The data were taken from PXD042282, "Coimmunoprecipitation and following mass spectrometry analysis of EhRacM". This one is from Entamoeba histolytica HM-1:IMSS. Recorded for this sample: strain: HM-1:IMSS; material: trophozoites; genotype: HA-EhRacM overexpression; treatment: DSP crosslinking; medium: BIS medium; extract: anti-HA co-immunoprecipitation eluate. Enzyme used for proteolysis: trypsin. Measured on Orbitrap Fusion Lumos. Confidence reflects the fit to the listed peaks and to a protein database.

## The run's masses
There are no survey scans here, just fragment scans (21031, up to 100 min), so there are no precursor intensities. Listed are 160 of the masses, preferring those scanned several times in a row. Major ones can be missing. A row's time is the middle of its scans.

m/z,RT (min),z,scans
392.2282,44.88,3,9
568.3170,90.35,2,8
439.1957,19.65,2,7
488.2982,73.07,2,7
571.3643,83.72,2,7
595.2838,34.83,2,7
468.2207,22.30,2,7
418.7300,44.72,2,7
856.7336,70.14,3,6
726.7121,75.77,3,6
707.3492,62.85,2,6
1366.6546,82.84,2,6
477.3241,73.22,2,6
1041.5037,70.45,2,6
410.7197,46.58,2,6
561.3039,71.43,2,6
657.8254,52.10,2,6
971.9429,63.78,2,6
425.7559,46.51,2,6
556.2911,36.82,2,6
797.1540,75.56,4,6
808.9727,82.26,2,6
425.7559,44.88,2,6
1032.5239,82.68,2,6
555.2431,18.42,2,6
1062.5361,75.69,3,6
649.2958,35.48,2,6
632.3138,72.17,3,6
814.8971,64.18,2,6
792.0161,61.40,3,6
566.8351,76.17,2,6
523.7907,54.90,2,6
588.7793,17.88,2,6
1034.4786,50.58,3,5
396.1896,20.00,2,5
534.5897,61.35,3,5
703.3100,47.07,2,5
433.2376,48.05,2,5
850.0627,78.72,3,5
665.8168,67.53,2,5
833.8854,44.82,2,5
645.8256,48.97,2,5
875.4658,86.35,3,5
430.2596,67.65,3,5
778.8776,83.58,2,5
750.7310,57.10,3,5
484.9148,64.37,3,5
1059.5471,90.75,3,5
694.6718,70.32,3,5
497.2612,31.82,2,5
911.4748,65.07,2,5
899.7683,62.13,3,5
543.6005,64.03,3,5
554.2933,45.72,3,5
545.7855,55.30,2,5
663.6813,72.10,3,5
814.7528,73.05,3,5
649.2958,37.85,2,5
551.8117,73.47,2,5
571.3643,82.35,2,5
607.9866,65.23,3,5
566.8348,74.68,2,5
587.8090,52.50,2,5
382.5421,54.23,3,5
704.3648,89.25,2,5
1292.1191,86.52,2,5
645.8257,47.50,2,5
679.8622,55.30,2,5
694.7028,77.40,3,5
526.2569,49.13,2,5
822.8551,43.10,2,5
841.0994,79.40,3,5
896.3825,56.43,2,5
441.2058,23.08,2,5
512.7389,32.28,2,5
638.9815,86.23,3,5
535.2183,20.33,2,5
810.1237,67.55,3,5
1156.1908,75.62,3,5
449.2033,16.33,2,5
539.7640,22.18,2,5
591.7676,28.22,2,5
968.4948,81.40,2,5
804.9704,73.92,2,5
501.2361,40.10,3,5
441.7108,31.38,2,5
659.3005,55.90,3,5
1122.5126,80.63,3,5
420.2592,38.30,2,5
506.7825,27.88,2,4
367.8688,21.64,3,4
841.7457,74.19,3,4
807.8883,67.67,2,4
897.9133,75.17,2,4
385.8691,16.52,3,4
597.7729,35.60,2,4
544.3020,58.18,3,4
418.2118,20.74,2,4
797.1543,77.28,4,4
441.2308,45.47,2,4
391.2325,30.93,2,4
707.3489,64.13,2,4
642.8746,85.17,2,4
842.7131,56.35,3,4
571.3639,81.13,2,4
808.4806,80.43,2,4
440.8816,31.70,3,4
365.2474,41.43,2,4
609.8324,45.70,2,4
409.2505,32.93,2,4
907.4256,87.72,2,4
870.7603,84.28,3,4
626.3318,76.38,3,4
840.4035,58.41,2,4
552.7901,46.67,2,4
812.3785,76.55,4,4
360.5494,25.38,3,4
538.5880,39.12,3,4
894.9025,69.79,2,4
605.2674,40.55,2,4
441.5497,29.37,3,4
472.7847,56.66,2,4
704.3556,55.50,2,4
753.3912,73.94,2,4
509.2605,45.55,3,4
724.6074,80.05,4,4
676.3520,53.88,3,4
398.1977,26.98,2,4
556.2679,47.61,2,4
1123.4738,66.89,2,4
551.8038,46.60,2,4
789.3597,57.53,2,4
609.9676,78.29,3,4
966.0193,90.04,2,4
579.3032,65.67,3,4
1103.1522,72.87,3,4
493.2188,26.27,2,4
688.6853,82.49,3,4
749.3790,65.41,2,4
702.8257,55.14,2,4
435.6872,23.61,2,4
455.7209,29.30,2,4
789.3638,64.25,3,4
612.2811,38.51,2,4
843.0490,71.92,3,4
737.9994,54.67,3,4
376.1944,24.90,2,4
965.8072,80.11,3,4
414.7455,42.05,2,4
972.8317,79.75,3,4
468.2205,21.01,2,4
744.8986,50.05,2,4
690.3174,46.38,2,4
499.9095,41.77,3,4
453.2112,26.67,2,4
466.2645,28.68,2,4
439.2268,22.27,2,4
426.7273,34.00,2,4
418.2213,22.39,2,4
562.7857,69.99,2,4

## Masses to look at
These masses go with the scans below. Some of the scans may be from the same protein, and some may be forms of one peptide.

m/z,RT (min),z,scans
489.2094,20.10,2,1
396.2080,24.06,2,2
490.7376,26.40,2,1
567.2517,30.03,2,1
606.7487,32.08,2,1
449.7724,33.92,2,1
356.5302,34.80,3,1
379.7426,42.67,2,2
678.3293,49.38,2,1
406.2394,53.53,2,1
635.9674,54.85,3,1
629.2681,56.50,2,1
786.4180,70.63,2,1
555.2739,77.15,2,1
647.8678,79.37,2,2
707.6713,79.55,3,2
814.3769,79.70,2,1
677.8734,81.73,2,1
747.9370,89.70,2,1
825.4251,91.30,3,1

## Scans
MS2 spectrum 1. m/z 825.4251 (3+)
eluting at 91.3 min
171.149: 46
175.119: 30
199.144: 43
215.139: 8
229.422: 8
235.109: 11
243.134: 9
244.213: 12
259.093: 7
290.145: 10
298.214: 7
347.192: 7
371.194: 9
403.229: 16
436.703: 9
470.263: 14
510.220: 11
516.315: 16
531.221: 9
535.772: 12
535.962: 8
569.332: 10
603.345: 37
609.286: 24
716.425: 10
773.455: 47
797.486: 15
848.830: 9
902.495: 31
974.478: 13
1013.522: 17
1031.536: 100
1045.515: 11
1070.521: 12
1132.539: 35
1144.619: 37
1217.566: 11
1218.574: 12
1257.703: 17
Sequences that fit:
- VVVGDVC(cam)INNM(ox)LIEEGLSILDR [99%]
Explained peaks: {"171.149": "a2", "175.119": "y1", "199.144": "b2", "215.139": "internal-IE-CO", "243.134": "internal-IE", "259.093": "internal-EE", "290.145": "y2", "298.214": "b3", "371.194": "internal-VVGD", "403.229": "y3", "470.263": "b5", "516.315": "y4", "569.332": "b6", "603.345": "y5", "716.425": "y6", "773.455": "y7", "902.495": "y8", "1013.522": "y9-H2O", "1031.536": "y9", "1070.521": "b10", "1144.619": "y10", "1217.566": "b11", "1218.574": "b11 M+1", "1257.703": "y11"}

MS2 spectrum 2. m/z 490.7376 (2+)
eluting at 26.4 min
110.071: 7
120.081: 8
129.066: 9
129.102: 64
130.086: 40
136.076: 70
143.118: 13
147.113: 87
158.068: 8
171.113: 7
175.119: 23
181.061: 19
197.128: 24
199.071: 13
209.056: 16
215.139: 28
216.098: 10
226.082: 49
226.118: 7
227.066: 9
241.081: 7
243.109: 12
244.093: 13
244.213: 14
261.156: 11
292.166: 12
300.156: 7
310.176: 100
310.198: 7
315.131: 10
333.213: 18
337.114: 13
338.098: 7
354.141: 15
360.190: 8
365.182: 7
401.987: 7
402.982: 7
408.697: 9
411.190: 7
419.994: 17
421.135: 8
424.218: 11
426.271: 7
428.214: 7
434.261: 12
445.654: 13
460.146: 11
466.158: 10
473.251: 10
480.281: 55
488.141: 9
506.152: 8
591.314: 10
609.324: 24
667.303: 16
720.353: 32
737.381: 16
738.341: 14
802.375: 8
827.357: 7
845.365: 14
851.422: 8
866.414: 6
Sequences that fit:
- ENQEGIYK [99%]
Explained peaks: {"129.102": "y1-H2O", "130.086": "y1-NH3", "136.076": "imm. Y", "143.118": "internal-GI-CO", "147.113": "y1", "171.113": "internal-GI", "216.098": "a2", "226.082": "b2-H2O", "227.066": "b2-NH3", "243.109": "internal-NQ", "244.093": "b2", "292.166": "y2-H2O", "300.156": "internal-EGI", "310.176": "y2", "315.131": "internal-QEG", "354.141": "b3-H2O", "360.190": "y6-H2O^2", "428.214": "internal-QEGI", "480.281": "y4", "591.314": "y5-H2O", "609.324": "y5", "720.353": "y6-NH3", "737.381": "y6", "851.422": "y7"}

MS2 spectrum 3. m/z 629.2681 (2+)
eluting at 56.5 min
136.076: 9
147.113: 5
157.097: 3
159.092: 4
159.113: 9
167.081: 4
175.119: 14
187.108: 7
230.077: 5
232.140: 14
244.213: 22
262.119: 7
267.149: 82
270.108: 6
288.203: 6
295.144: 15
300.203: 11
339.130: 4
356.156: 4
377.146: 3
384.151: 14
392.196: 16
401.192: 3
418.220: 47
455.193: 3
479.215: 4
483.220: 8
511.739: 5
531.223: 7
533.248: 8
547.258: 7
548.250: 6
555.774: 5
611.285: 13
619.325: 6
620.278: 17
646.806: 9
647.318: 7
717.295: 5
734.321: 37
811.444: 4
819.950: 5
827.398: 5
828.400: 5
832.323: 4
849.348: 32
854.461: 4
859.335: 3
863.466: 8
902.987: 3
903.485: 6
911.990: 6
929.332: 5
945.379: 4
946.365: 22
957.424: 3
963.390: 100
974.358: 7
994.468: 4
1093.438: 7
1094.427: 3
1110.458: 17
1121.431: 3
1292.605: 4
Sequences that fit:
- FFNDNSDWGR [99%]
Explained peaks: {"159.092": "imm. W", "175.119": "y1", "230.077": "internal-ND", "232.140": "y2", "262.119": "internal-FN", "267.149": "a2", "295.144": "b2", "377.146": "internal-FND", "401.192": "y3-NH3", "418.220": "y3", "533.248": "y4", "620.278": "y5", "717.295": "y6-NH3", "734.321": "y6", "832.323": "y7-NH3", "849.348": "y7", "945.379": "y8-H2O", "946.365": "y8-NH3", "963.390": "y8", "1093.438": "y9-NH3", "1110.458": "y9"}

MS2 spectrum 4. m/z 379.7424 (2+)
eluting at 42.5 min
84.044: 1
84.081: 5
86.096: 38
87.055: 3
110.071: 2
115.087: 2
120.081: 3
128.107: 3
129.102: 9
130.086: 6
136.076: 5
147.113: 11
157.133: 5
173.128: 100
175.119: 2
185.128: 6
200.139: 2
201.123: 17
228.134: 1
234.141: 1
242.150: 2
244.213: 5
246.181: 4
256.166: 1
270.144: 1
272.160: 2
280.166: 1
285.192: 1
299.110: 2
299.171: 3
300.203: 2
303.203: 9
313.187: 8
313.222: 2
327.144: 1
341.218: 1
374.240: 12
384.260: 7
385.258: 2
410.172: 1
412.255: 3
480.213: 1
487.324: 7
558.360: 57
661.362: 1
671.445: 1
Sequences that fit:
- SIALAGVK [99%]
Explained peaks: {"84.081": "imm. K-NH3", "86.096": "imm. L/I", "129.102": "y1-H2O", "130.086": "y1-NH3", "147.113": "y1", "157.133": "internal-IA-CO", "173.128": "a2", "185.128": "internal-IA", "201.123": "b2", "228.134": "internal-AGV", "242.150": "internal-LAG", "246.181": "y2", "256.166": "internal-ALA", "272.160": "b3", "285.192": "y3-H2O", "303.203": "y3", "313.187": "internal-ALAG", "341.218": "internal-LAGV", "374.240": "y4", "487.324": "y5", "558.360": "y6", "671.445": "y7"}

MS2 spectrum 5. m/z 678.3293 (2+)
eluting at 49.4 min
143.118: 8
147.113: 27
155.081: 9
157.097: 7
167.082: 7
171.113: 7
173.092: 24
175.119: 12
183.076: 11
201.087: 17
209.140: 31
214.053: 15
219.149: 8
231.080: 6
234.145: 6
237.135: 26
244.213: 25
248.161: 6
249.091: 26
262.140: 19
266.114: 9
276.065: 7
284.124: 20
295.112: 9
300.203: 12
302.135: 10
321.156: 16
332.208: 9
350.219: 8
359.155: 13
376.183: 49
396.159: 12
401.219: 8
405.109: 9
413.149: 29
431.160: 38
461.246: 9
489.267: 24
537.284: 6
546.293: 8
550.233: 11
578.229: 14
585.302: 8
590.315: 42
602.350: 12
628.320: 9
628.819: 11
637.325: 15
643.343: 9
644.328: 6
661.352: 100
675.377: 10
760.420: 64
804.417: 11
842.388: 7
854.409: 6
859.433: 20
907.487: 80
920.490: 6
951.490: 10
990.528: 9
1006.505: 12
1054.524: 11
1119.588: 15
Sequences that fit:
- EATM(ox)FVATINDK [99%]
Explained peaks: {"143.118": "internal-VA-CO", "147.113": "y1", "171.113": "internal-VA", "173.092": "a2", "183.076": "b2-H2O", "201.087": "b2", "231.080": "internal-TM(ox)-H2O", "249.091": "internal-TM(ox)", "262.140": "y2", "284.124": "b3-H2O", "295.112": "internal-M(ox)F", "302.135": "b3", "359.155": "y3-NH3", "376.183": "y3", "396.159": "internal-TM(ox)F", "431.160": "b4-H2O", "489.267": "y4", "578.229": "b5-H2O", "590.315": "y5", "643.343": "y6-H2O", "644.328": "y6-NH3", "661.352": "y6", "760.420": "y7", "907.487": "y8", "990.528": "y9-CH4SO", "1054.524": "y9"}
Likely also present: HVIFPC(cam)PTGVTK/2 at m/z 678.36, with b2 237.135, y2 248.161, b3 350.219, y6 602.350, y8 859.433, y9 1006.505, y10 1119.588

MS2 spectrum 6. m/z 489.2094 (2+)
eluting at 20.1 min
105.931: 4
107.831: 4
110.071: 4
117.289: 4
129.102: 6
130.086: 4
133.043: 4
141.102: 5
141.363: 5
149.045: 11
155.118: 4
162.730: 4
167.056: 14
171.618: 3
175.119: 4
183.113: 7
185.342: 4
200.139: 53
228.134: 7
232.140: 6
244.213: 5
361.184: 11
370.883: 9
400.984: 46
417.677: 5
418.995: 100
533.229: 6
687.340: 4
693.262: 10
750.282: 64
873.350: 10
Sequences that fit:
- NIGC(cam)GDEGR [99%]
Explained peaks: {"133.043": "imm. C(cam)", "175.119": "y1", "200.139": "a2", "228.134": "b2", "232.140": "y2", "361.184": "y3", "533.229": "y5", "693.262": "y6", "750.282": "y7"}

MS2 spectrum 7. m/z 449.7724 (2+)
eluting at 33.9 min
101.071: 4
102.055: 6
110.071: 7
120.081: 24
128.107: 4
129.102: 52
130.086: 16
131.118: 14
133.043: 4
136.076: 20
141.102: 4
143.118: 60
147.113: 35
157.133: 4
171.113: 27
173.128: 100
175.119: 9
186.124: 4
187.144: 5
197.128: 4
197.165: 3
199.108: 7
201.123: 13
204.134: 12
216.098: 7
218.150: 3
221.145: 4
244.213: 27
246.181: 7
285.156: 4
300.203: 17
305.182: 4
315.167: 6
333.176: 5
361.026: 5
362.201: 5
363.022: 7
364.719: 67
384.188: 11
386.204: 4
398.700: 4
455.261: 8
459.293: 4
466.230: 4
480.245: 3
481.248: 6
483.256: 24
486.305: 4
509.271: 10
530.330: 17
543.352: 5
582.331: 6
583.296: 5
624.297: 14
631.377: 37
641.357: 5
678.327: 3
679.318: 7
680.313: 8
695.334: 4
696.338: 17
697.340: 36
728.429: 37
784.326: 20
Sequences that fit:
- AVPTANVVK [95%]
Explained peaks: {"129.102": "y1-H2O", "130.086": "y1-NH3", "143.118": "a2", "147.113": "y1", "171.113": "b2", "246.181": "y2", "285.156": "internal-ANV", "364.719": "y7^2", "384.188": "internal-PTAN", "386.204": "internal-TANV", "459.293": "y4", "483.256": "internal-PTANV", "530.330": "y5", "631.377": "y6", "728.429": "y7"}
Likely also present: SINTFEGK/2 at m/z 448.23, with b2 201.123, y2 204.134, b3 315.167, y3 333.176, y4 480.245, y6 695.334

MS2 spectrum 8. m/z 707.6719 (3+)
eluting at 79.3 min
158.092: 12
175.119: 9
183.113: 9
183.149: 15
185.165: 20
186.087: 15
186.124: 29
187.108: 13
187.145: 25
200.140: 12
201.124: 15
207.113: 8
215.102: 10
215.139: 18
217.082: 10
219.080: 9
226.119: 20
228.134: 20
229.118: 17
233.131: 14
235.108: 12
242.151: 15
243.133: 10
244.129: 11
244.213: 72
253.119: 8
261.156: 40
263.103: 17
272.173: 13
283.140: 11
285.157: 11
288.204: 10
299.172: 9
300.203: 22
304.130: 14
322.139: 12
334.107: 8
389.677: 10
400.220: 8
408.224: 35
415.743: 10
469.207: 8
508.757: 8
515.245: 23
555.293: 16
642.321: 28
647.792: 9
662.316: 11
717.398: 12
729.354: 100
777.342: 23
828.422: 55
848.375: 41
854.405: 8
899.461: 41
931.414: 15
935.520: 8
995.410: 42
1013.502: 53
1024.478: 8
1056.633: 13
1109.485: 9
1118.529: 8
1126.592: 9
Sequences that fit:
- GKDVDFDAM(ox)INAVSSFFNK [99%]
Explained peaks: {"158.092": "internal-NA-CO", "186.087": "internal-NA", "186.124": "b2", "187.108": "internal-VS", "200.140": "internal-IN-CO", "207.113": "internal-SF-CO", "215.102": "internal-DV", "219.080": "internal-AM(ox)", "228.134": "internal-IN", "235.108": "internal-SF", "244.129": "y2-NH3", "261.156": "y2", "263.103": "internal-DF", "283.140": "b3-H2O", "285.157": "internal-NAV", "299.172": "internal-INA", "304.130": "internal-SSF-H2O", "322.139": "internal-SSF", "334.107": "internal-DAM(ox)", "400.220": "b4", "408.224": "y3", "469.207": "internal-SSFF", "515.245": "b5", "555.293": "y4", "642.321": "y5", "662.316": "b6", "729.354": "y6", "777.342": "b7", "828.422": "y7", "848.375": "b8", "899.461": "y8", "931.414": "b9-CH4SO", "995.410": "b9", "1013.502": "y9", "1126.592": "y10"}

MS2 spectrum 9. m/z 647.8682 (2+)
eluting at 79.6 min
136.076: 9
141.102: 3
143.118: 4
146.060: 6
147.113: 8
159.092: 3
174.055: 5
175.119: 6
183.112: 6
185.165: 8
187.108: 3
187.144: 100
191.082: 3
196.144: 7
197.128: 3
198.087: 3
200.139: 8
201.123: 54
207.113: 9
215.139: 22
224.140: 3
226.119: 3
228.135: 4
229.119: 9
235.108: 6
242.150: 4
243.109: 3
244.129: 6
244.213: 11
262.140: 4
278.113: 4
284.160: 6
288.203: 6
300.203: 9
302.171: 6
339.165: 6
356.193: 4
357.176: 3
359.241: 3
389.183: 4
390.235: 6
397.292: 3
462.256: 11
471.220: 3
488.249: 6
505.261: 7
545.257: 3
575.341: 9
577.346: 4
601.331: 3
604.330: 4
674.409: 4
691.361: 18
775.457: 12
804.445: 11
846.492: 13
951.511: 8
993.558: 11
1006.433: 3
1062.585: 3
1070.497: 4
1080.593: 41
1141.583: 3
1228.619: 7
Sequences that fit:
- TISFATVLSEVK [99%]
Explained peaks: {"147.113": "y1", "183.112": "internal-IS-H2O", "187.144": "a2", "197.128": "b2-H2O", "201.123": "internal-IS", "207.113": "internal-SF-CO", "215.139": "b2", "229.119": "internal-EV", "235.108": "internal-SF", "284.160": "b3-H2O", "302.171": "b3", "462.256": "y4", "575.341": "y5", "674.409": "y6", "775.457": "y7", "846.492": "y8", "993.558": "y9", "1062.585": "y10-H2O", "1080.593": "y10"}

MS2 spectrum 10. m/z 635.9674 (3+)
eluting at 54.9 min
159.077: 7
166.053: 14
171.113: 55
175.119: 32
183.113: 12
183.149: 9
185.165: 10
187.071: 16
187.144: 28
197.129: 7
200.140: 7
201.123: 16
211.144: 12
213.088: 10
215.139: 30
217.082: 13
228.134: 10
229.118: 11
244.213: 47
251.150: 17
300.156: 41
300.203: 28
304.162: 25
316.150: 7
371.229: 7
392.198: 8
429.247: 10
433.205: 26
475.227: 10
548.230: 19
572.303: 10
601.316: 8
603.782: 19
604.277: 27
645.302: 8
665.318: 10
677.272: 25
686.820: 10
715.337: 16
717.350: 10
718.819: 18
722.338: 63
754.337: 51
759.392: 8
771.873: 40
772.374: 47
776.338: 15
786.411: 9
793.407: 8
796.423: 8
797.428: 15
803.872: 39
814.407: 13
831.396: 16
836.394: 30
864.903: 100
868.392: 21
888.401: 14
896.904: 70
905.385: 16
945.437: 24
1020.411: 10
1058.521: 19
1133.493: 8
Sequences that fit:
- LGEVAM(ox)RLDEVEDEER [99%]
Explained peaks: {"171.113": "b2", "175.119": "y1", "300.156": "b3", "304.162": "y2", "433.205": "y3", "548.230": "y4", "645.302": "y10^2", "677.272": "y5", "686.820": "y11-CH4SO^2", "718.819": "y11^2", "722.338": "y12-CH4SO^2", "754.337": "y12^2", "771.873": "y13-CH4SO^2", "772.374": "y13-CH4SO^2 M+1", "776.338": "y6", "803.872": "y13^2", "836.394": "y14-CH4SO^2", "864.903": "y15-CH4SO^2", "868.392": "y14^2", "896.904": "y15^2", "905.385": "y7", "1020.411": "y8", "1133.493": "y9"}

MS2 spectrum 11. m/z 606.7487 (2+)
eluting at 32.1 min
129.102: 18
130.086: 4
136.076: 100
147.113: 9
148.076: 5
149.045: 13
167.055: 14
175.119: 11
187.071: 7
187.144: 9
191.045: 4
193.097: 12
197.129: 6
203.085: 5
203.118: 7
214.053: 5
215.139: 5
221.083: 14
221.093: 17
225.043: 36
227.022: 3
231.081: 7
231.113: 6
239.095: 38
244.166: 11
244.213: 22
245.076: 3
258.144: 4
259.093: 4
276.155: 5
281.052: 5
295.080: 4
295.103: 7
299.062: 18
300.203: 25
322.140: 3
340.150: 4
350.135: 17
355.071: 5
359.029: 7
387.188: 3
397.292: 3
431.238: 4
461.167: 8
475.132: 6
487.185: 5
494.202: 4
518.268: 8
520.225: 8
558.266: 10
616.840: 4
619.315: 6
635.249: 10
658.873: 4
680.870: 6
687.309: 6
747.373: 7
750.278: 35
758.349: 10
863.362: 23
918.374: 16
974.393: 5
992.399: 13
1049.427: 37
Sequences that fit:
- YGEIDDDEEK [99%]
Explained peaks: {"129.102": "y1-H2O", "130.086": "y1-NH3", "136.076": "imm. Y", "147.113": "y1", "187.071": "internal-GE", "193.097": "a2", "221.093": "b2", "245.076": "internal-DE", "258.144": "y2-H2O", "259.093": "internal-EE", "276.155": "y2", "322.140": "a3", "350.135": "b3", "387.188": "y3-H2O", "475.132": "internal-DDDE", "520.225": "y4", "635.249": "y5", "750.278": "y6", "863.362": "y7", "974.393": "y8-H2O", "992.399": "y8", "1049.427": "y9"}

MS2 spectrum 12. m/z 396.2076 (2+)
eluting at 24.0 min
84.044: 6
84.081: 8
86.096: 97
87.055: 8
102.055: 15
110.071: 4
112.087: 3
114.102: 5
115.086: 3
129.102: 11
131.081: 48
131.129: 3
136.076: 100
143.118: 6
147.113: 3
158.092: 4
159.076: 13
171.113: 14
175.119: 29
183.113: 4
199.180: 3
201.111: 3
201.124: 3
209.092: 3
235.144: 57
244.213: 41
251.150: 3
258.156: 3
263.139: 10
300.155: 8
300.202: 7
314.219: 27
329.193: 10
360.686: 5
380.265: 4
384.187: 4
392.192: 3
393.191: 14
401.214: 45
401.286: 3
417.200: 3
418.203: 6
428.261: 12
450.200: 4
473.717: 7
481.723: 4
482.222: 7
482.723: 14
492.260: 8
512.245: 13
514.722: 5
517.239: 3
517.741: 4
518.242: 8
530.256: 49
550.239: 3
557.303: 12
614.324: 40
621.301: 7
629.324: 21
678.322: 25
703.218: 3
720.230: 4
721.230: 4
Relative to scan 10, this peptide measures about 1114.48 Da lighter. The peaks in common include that scan's b2, b3 and y1.
Sequences that fit:
- LGEVAM(ox)R [99%]
Explained peaks: {"84.044": "imm. E-H2O", "86.096": "imm. L/I", "102.055": "imm. E", "112.087": "imm. R-NH3", "143.118": "a2", "158.092": "y1-NH3", "171.113": "b2", "175.119": "y1", "258.156": "y2-CH4SO", "300.155": "b3", "329.193": "y3-CH4SO", "393.191": "y3", "428.261": "y4-CH4SO", "492.260": "y4", "557.303": "y5-CH4SO", "614.324": "y6-CH4SO", "621.301": "y5", "678.322": "y6"}

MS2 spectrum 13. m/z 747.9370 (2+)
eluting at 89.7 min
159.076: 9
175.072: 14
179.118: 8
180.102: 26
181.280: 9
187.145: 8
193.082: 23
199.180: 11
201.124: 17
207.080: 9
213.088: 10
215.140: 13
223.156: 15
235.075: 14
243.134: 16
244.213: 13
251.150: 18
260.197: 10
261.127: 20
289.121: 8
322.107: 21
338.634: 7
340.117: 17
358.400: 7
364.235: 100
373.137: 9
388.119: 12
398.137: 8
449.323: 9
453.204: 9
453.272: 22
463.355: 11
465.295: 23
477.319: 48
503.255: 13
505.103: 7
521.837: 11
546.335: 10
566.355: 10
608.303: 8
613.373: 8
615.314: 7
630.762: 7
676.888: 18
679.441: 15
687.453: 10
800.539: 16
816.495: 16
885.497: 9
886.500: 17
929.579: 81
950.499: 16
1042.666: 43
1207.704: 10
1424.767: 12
Sequences that fit:
- LIHIPIIEILM(ox)SS [99%]
Explained peaks: {"175.072": "y2-H2O", "193.082": "y2", "199.180": "a2", "207.080": "internal-M(ox)S-CO", "215.140": "internal-IE-CO", "223.156": "internal-IH-CO", "235.075": "internal-M(ox)S", "243.134": "internal-IE", "251.150": "internal-IH", "261.127": "internal-LM(ox)", "322.107": "y3-H2O", "340.117": "y3", "364.235": "b3", "449.323": "a4", "453.204": "y4", "453.272": "internal-PIIE", "465.295": "b8^2", "477.319": "b4", "503.255": "internal-EILM(ox)", "521.837": "b9^2", "566.355": "internal-PIIEI", "679.441": "internal-PIIEIL", "687.453": "b6", "800.539": "b7", "929.579": "b8", "1042.666": "b9"}

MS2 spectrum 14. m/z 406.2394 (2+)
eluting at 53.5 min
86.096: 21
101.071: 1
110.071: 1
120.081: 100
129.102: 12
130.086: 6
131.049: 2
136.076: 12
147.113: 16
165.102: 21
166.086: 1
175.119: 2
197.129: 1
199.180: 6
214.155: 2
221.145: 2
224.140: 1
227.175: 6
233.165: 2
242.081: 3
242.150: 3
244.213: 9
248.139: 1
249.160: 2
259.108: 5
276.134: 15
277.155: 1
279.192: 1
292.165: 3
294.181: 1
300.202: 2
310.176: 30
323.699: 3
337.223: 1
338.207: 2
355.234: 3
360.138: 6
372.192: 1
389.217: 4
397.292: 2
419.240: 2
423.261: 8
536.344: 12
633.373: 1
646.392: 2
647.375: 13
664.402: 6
Sequences that fit:
- GAFLLYK [95%]
Explained peaks: {"86.096": "imm. L/I", "101.071": "a2", "120.081": "imm. F", "129.102": "y1-H2O", "130.086": "y1-NH3", "136.076": "imm. Y", "147.113": "y1", "199.180": "internal-LL-CO", "227.175": "internal-LL", "248.139": "a3", "249.160": "internal-LY-CO", "276.134": "b3", "277.155": "internal-LY", "292.165": "y2-H2O", "310.176": "y2", "389.217": "b4", "423.261": "y3", "536.344": "y4"}

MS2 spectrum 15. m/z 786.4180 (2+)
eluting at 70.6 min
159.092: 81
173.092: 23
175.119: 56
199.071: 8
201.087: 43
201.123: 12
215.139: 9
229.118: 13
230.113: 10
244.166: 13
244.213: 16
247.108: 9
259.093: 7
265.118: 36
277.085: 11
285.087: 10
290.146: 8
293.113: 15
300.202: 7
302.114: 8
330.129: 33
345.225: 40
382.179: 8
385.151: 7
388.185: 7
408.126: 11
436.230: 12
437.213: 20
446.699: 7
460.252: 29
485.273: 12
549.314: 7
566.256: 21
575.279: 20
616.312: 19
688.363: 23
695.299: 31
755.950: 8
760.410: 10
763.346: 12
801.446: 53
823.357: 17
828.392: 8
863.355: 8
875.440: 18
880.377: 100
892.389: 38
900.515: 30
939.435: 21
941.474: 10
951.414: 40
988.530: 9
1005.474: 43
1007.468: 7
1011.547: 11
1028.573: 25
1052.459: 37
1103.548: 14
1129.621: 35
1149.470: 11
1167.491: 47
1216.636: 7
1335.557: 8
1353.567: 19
Sequences that fit: no reliable match

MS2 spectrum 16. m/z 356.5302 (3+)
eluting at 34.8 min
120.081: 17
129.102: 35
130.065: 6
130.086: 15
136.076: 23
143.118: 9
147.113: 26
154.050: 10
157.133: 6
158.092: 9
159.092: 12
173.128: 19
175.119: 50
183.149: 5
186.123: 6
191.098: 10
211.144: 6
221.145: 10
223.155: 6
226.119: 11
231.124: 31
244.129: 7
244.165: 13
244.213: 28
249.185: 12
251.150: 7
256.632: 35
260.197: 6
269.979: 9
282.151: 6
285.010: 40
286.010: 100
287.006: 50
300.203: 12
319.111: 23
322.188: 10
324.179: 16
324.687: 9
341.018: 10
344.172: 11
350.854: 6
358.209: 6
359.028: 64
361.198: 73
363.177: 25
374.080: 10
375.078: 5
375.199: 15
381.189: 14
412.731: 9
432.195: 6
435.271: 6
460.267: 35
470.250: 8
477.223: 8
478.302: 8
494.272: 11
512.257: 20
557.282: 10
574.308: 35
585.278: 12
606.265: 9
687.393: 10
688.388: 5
Sequences that fit:
- DKHLNVWR [99%]
Explained peaks: {"158.092": "y1-NH3", "159.092": "imm. W", "175.119": "y1", "191.098": "b3^2", "226.119": "b2-H2O", "244.129": "b2", "344.172": "y2-NH3", "350.854": "prec-NH3^3", "361.198": "y2", "363.177": "b3-H2O", "381.189": "b3", "412.731": "y6^2", "460.267": "y3", "494.272": "b4", "557.282": "y4-NH3", "574.308": "y4", "687.393": "y5"}

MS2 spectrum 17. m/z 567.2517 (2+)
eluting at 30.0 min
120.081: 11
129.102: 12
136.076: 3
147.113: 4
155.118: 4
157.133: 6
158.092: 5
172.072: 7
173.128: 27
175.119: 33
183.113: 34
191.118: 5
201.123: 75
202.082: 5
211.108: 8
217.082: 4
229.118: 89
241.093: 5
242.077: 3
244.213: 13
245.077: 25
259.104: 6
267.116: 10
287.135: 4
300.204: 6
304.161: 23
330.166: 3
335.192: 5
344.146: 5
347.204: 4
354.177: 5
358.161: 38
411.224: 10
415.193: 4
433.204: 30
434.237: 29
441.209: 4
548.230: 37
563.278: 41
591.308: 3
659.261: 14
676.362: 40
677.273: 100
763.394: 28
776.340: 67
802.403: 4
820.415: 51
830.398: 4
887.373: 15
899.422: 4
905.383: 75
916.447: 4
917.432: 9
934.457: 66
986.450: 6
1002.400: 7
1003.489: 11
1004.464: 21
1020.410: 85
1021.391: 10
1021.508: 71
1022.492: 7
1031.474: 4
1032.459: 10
Against scan 10, this peptide measures about 772.39 Da lighter. Shared peaks include scan 10's y1, y2, y3, y4, y5, y6, y7 and y8.
Sequences that fit:
- LDEVEDEER [99%]
Explained peaks: {"158.092": "y1-NH3", "175.119": "y1", "201.123": "a2", "211.108": "b2-H2O", "217.082": "internal-DE-CO", "229.118": "b2", "245.077": "internal-DE", "287.135": "y2-NH3", "304.161": "y2", "330.166": "a3", "344.146": "internal-DEV", "358.161": "b3", "415.193": "y3-H2O", "433.204": "y3", "548.230": "y4", "659.261": "y5-H2O", "677.273": "y5", "776.340": "y6", "887.373": "y7-H2O", "905.383": "y7", "1002.400": "y8-H2O", "1020.410": "y8"}
Likely also present: ISNGSLESTAR/2 at m/z 567.79, with y3 347.204, y4 434.237, y5 563.278, y6 676.362, y7 763.394, y8 820.415, y9 934.457

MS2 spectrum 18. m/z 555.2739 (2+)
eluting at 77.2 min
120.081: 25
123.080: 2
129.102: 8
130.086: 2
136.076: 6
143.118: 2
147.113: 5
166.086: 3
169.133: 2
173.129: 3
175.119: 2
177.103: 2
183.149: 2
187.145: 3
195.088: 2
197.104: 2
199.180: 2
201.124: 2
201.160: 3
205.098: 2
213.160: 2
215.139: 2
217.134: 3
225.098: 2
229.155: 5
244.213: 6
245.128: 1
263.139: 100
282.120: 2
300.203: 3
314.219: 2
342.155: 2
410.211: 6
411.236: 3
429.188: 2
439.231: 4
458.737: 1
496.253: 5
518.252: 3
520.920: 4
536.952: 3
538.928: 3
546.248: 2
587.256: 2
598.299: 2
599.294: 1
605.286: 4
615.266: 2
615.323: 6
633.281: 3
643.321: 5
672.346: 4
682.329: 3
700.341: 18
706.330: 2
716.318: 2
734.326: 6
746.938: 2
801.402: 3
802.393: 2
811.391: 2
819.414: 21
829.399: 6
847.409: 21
Sequences that fit:
- LTSHGFGFPF [99%]
Explained peaks: {"120.081": "imm. F", "166.086": "y1", "177.103": "internal-GF-CO", "187.145": "a2", "195.088": "internal-HG", "197.104": "internal-SH-CO", "205.098": "internal-GF", "215.139": "b2", "225.098": "internal-SH", "245.128": "y2-H2O", "263.139": "y2", "282.120": "internal-SHG", "342.155": "internal-HGF", "410.211": "y3", "411.236": "a4", "429.188": "internal-SHGF", "439.231": "b4", "496.253": "b5", "615.323": "a6", "643.321": "b6", "672.346": "a7", "682.329": "b7-H2O", "700.341": "b7", "819.414": "a8", "829.399": "b8-H2O", "847.409": "b8"}

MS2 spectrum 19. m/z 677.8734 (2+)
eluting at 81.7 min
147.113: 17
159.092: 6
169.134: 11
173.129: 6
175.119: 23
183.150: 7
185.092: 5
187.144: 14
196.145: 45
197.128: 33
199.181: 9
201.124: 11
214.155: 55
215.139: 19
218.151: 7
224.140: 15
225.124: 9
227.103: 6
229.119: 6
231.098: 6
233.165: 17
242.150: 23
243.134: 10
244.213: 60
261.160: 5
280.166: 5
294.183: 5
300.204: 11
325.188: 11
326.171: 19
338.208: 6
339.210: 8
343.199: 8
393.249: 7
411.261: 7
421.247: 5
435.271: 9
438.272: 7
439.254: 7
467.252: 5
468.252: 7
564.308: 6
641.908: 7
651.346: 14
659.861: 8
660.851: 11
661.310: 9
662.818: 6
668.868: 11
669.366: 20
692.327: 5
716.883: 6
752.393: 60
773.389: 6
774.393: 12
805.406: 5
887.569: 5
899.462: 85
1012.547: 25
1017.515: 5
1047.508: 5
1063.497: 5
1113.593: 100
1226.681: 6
Sequences that fit:
- QITLFTSELFR [99%]
Explained peaks: {"175.119": "y1", "187.144": "internal-IT-CO", "197.128": "internal-IT-H2O", "214.155": "a2", "215.139": "internal-IT", "224.140": "b2-H2O", "225.124": "b2-NH3", "233.165": "internal-LF-CO", "242.150": "b2", "243.134": "internal-EL", "261.160": "internal-LF", "325.188": "b3-H2O", "343.199": "b3", "435.271": "y3", "438.272": "b4-H2O", "439.254": "b4-NH3", "564.308": "y4", "651.346": "y5", "668.868": "prec-H2O^2", "752.393": "y6", "899.462": "y7", "1012.547": "y8", "1113.593": "y9", "1226.681": "y10"}

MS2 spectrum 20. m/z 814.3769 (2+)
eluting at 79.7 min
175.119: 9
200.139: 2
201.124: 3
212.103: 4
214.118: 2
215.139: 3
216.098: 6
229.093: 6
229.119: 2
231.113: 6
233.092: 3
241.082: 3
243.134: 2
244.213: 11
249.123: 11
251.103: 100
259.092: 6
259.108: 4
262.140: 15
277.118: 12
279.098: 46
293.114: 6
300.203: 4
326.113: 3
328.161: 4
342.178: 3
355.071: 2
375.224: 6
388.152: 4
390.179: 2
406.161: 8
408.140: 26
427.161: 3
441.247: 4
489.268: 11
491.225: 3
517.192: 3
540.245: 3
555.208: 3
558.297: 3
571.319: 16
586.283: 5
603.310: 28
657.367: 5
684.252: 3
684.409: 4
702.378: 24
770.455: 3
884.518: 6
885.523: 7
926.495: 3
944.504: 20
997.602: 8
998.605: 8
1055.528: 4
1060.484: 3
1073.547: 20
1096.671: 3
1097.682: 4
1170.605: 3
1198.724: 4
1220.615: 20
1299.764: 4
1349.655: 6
Sequences that fit:
- DYEFEELVNNIDK [99%]
Explained peaks: {"201.124": "internal-ID-CO", "214.118": "internal-VN", "215.139": "internal-EL-CO", "229.093": "internal-NN", "229.119": "internal-ID", "241.082": "internal-EE-H2O", "243.134": "internal-EL", "249.123": "internal-EF-CO", "251.103": "a2", "259.092": "internal-EE", "259.108": "internal-EF-H2O", "262.140": "y2", "277.118": "internal-EF", "279.098": "b2", "293.114": "internal-YE", "328.161": "internal-VNN", "342.178": "internal-NNI", "375.224": "y3", "388.152": "internal-EFE-H2O", "406.161": "internal-EFE", "408.140": "b3", "441.247": "internal-LVNN", "489.268": "y4", "555.208": "b4", "586.283": "y5-NH3", "603.310": "y5", "684.252": "b5", "702.378": "y6", "926.495": "y8-H2O", "944.504": "y8", "1055.528": "y9-H2O", "1073.547": "y9", "1220.615": "y10", "1349.655": "y11"}
Likely also present: TNLTTVISLLPPTTR/2 at m/z 813.98, with y1 175.119, b2 216.098, y5 571.319, y8 884.518, y9 997.602, y10 1096.671

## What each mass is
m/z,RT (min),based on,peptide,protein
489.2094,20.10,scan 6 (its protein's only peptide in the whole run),NIGC(cam)GDEGR,Uncharacterized protein (C4MBC6) (rests on one peptide)
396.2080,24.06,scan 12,LGEVAM(ox)R,Uncharacterized protein (C4M4B5)
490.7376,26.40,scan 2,ENQEGIYK,TNase-like domain-containing protein (C4M0A8)
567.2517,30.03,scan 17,LDEVEDEER,Uncharacterized protein (C4M4B5)
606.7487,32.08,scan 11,YGEIDDDEEK,TNase-like domain-containing protein (C4M0A8)
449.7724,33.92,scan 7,AVPTANVVK,TNase-like domain-containing protein (C4M0A8)
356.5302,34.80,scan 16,DKHLNVWR,TNase-like domain-containing protein (C4M0A8)
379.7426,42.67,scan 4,SIALAGVK,TNase-like domain-containing protein (C4M0A8)
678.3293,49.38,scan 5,EATM(ox)FVATINDK,TNase-like domain-containing protein (C4M0A8)
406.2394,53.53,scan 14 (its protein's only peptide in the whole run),GAFLLYK,Uncharacterized protein (C4LYZ6) (rests on one peptide)
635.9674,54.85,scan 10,LGEVAM(ox)RLDEVEDEER,Uncharacterized protein (C4M4B5)
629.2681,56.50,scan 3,FFNDNSDWGR,TNase-like domain-containing protein (C4M0A8)
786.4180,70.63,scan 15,unlabelled,-
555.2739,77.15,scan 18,LTSHGFGFPF,Exocyst component Exo84 C-terminal domain-containing protein (C4M9V3)
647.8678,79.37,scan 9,TISFATVLSEVK,"Ras guanine nucleotide exchange factor, putative (C4LTY5)"
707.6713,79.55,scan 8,GKDVDFDAM(ox)INAVSSFFNK,TNase-like domain-containing protein (C4M0A8)
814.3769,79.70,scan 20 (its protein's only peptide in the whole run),DYEFEELVNNIDK,"Transcriptional coactivator, putative (C4M1H2) (rests on one peptide)"
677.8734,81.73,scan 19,QITLFTSELFR,"Ras guanine nucleotide exchange factor, putative (C4LTY5)"
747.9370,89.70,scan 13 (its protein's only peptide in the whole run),LIHIPIIEILM(ox)SS,"Protein transport protein SEC61 gamma subunit, putative (C4M4A8) (rests on one peptide)"
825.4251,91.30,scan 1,VVVGDVC(cam)INNM(ox)LIEEGLSILDR,TNase-like domain-containing protein (C4M0A8)

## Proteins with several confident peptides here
- Scans 1, 2, 3, 4, 5, 7, 8, 11 and 16: 9 peptides of TNase-like domain-containing protein (EHI_005150, C4M0A8). These scans cover residues 611-618, 713-721, 752-759, 764-794, 799-830 and 841-858 of its 861 residues.
- Scans 9 and 19: 2 peptides of Ras guanine nucleotide exchange factor, putative (EHI_067890, C4LTY5). These scans cover residues 294-304 and 618-629 of its 1430 residues.
- Scans 10, 12 and 17: 3 peptides of Uncharacterized protein (EHI_048240, C4M4B5). These scans cover residues 34-49 of its 169 residues.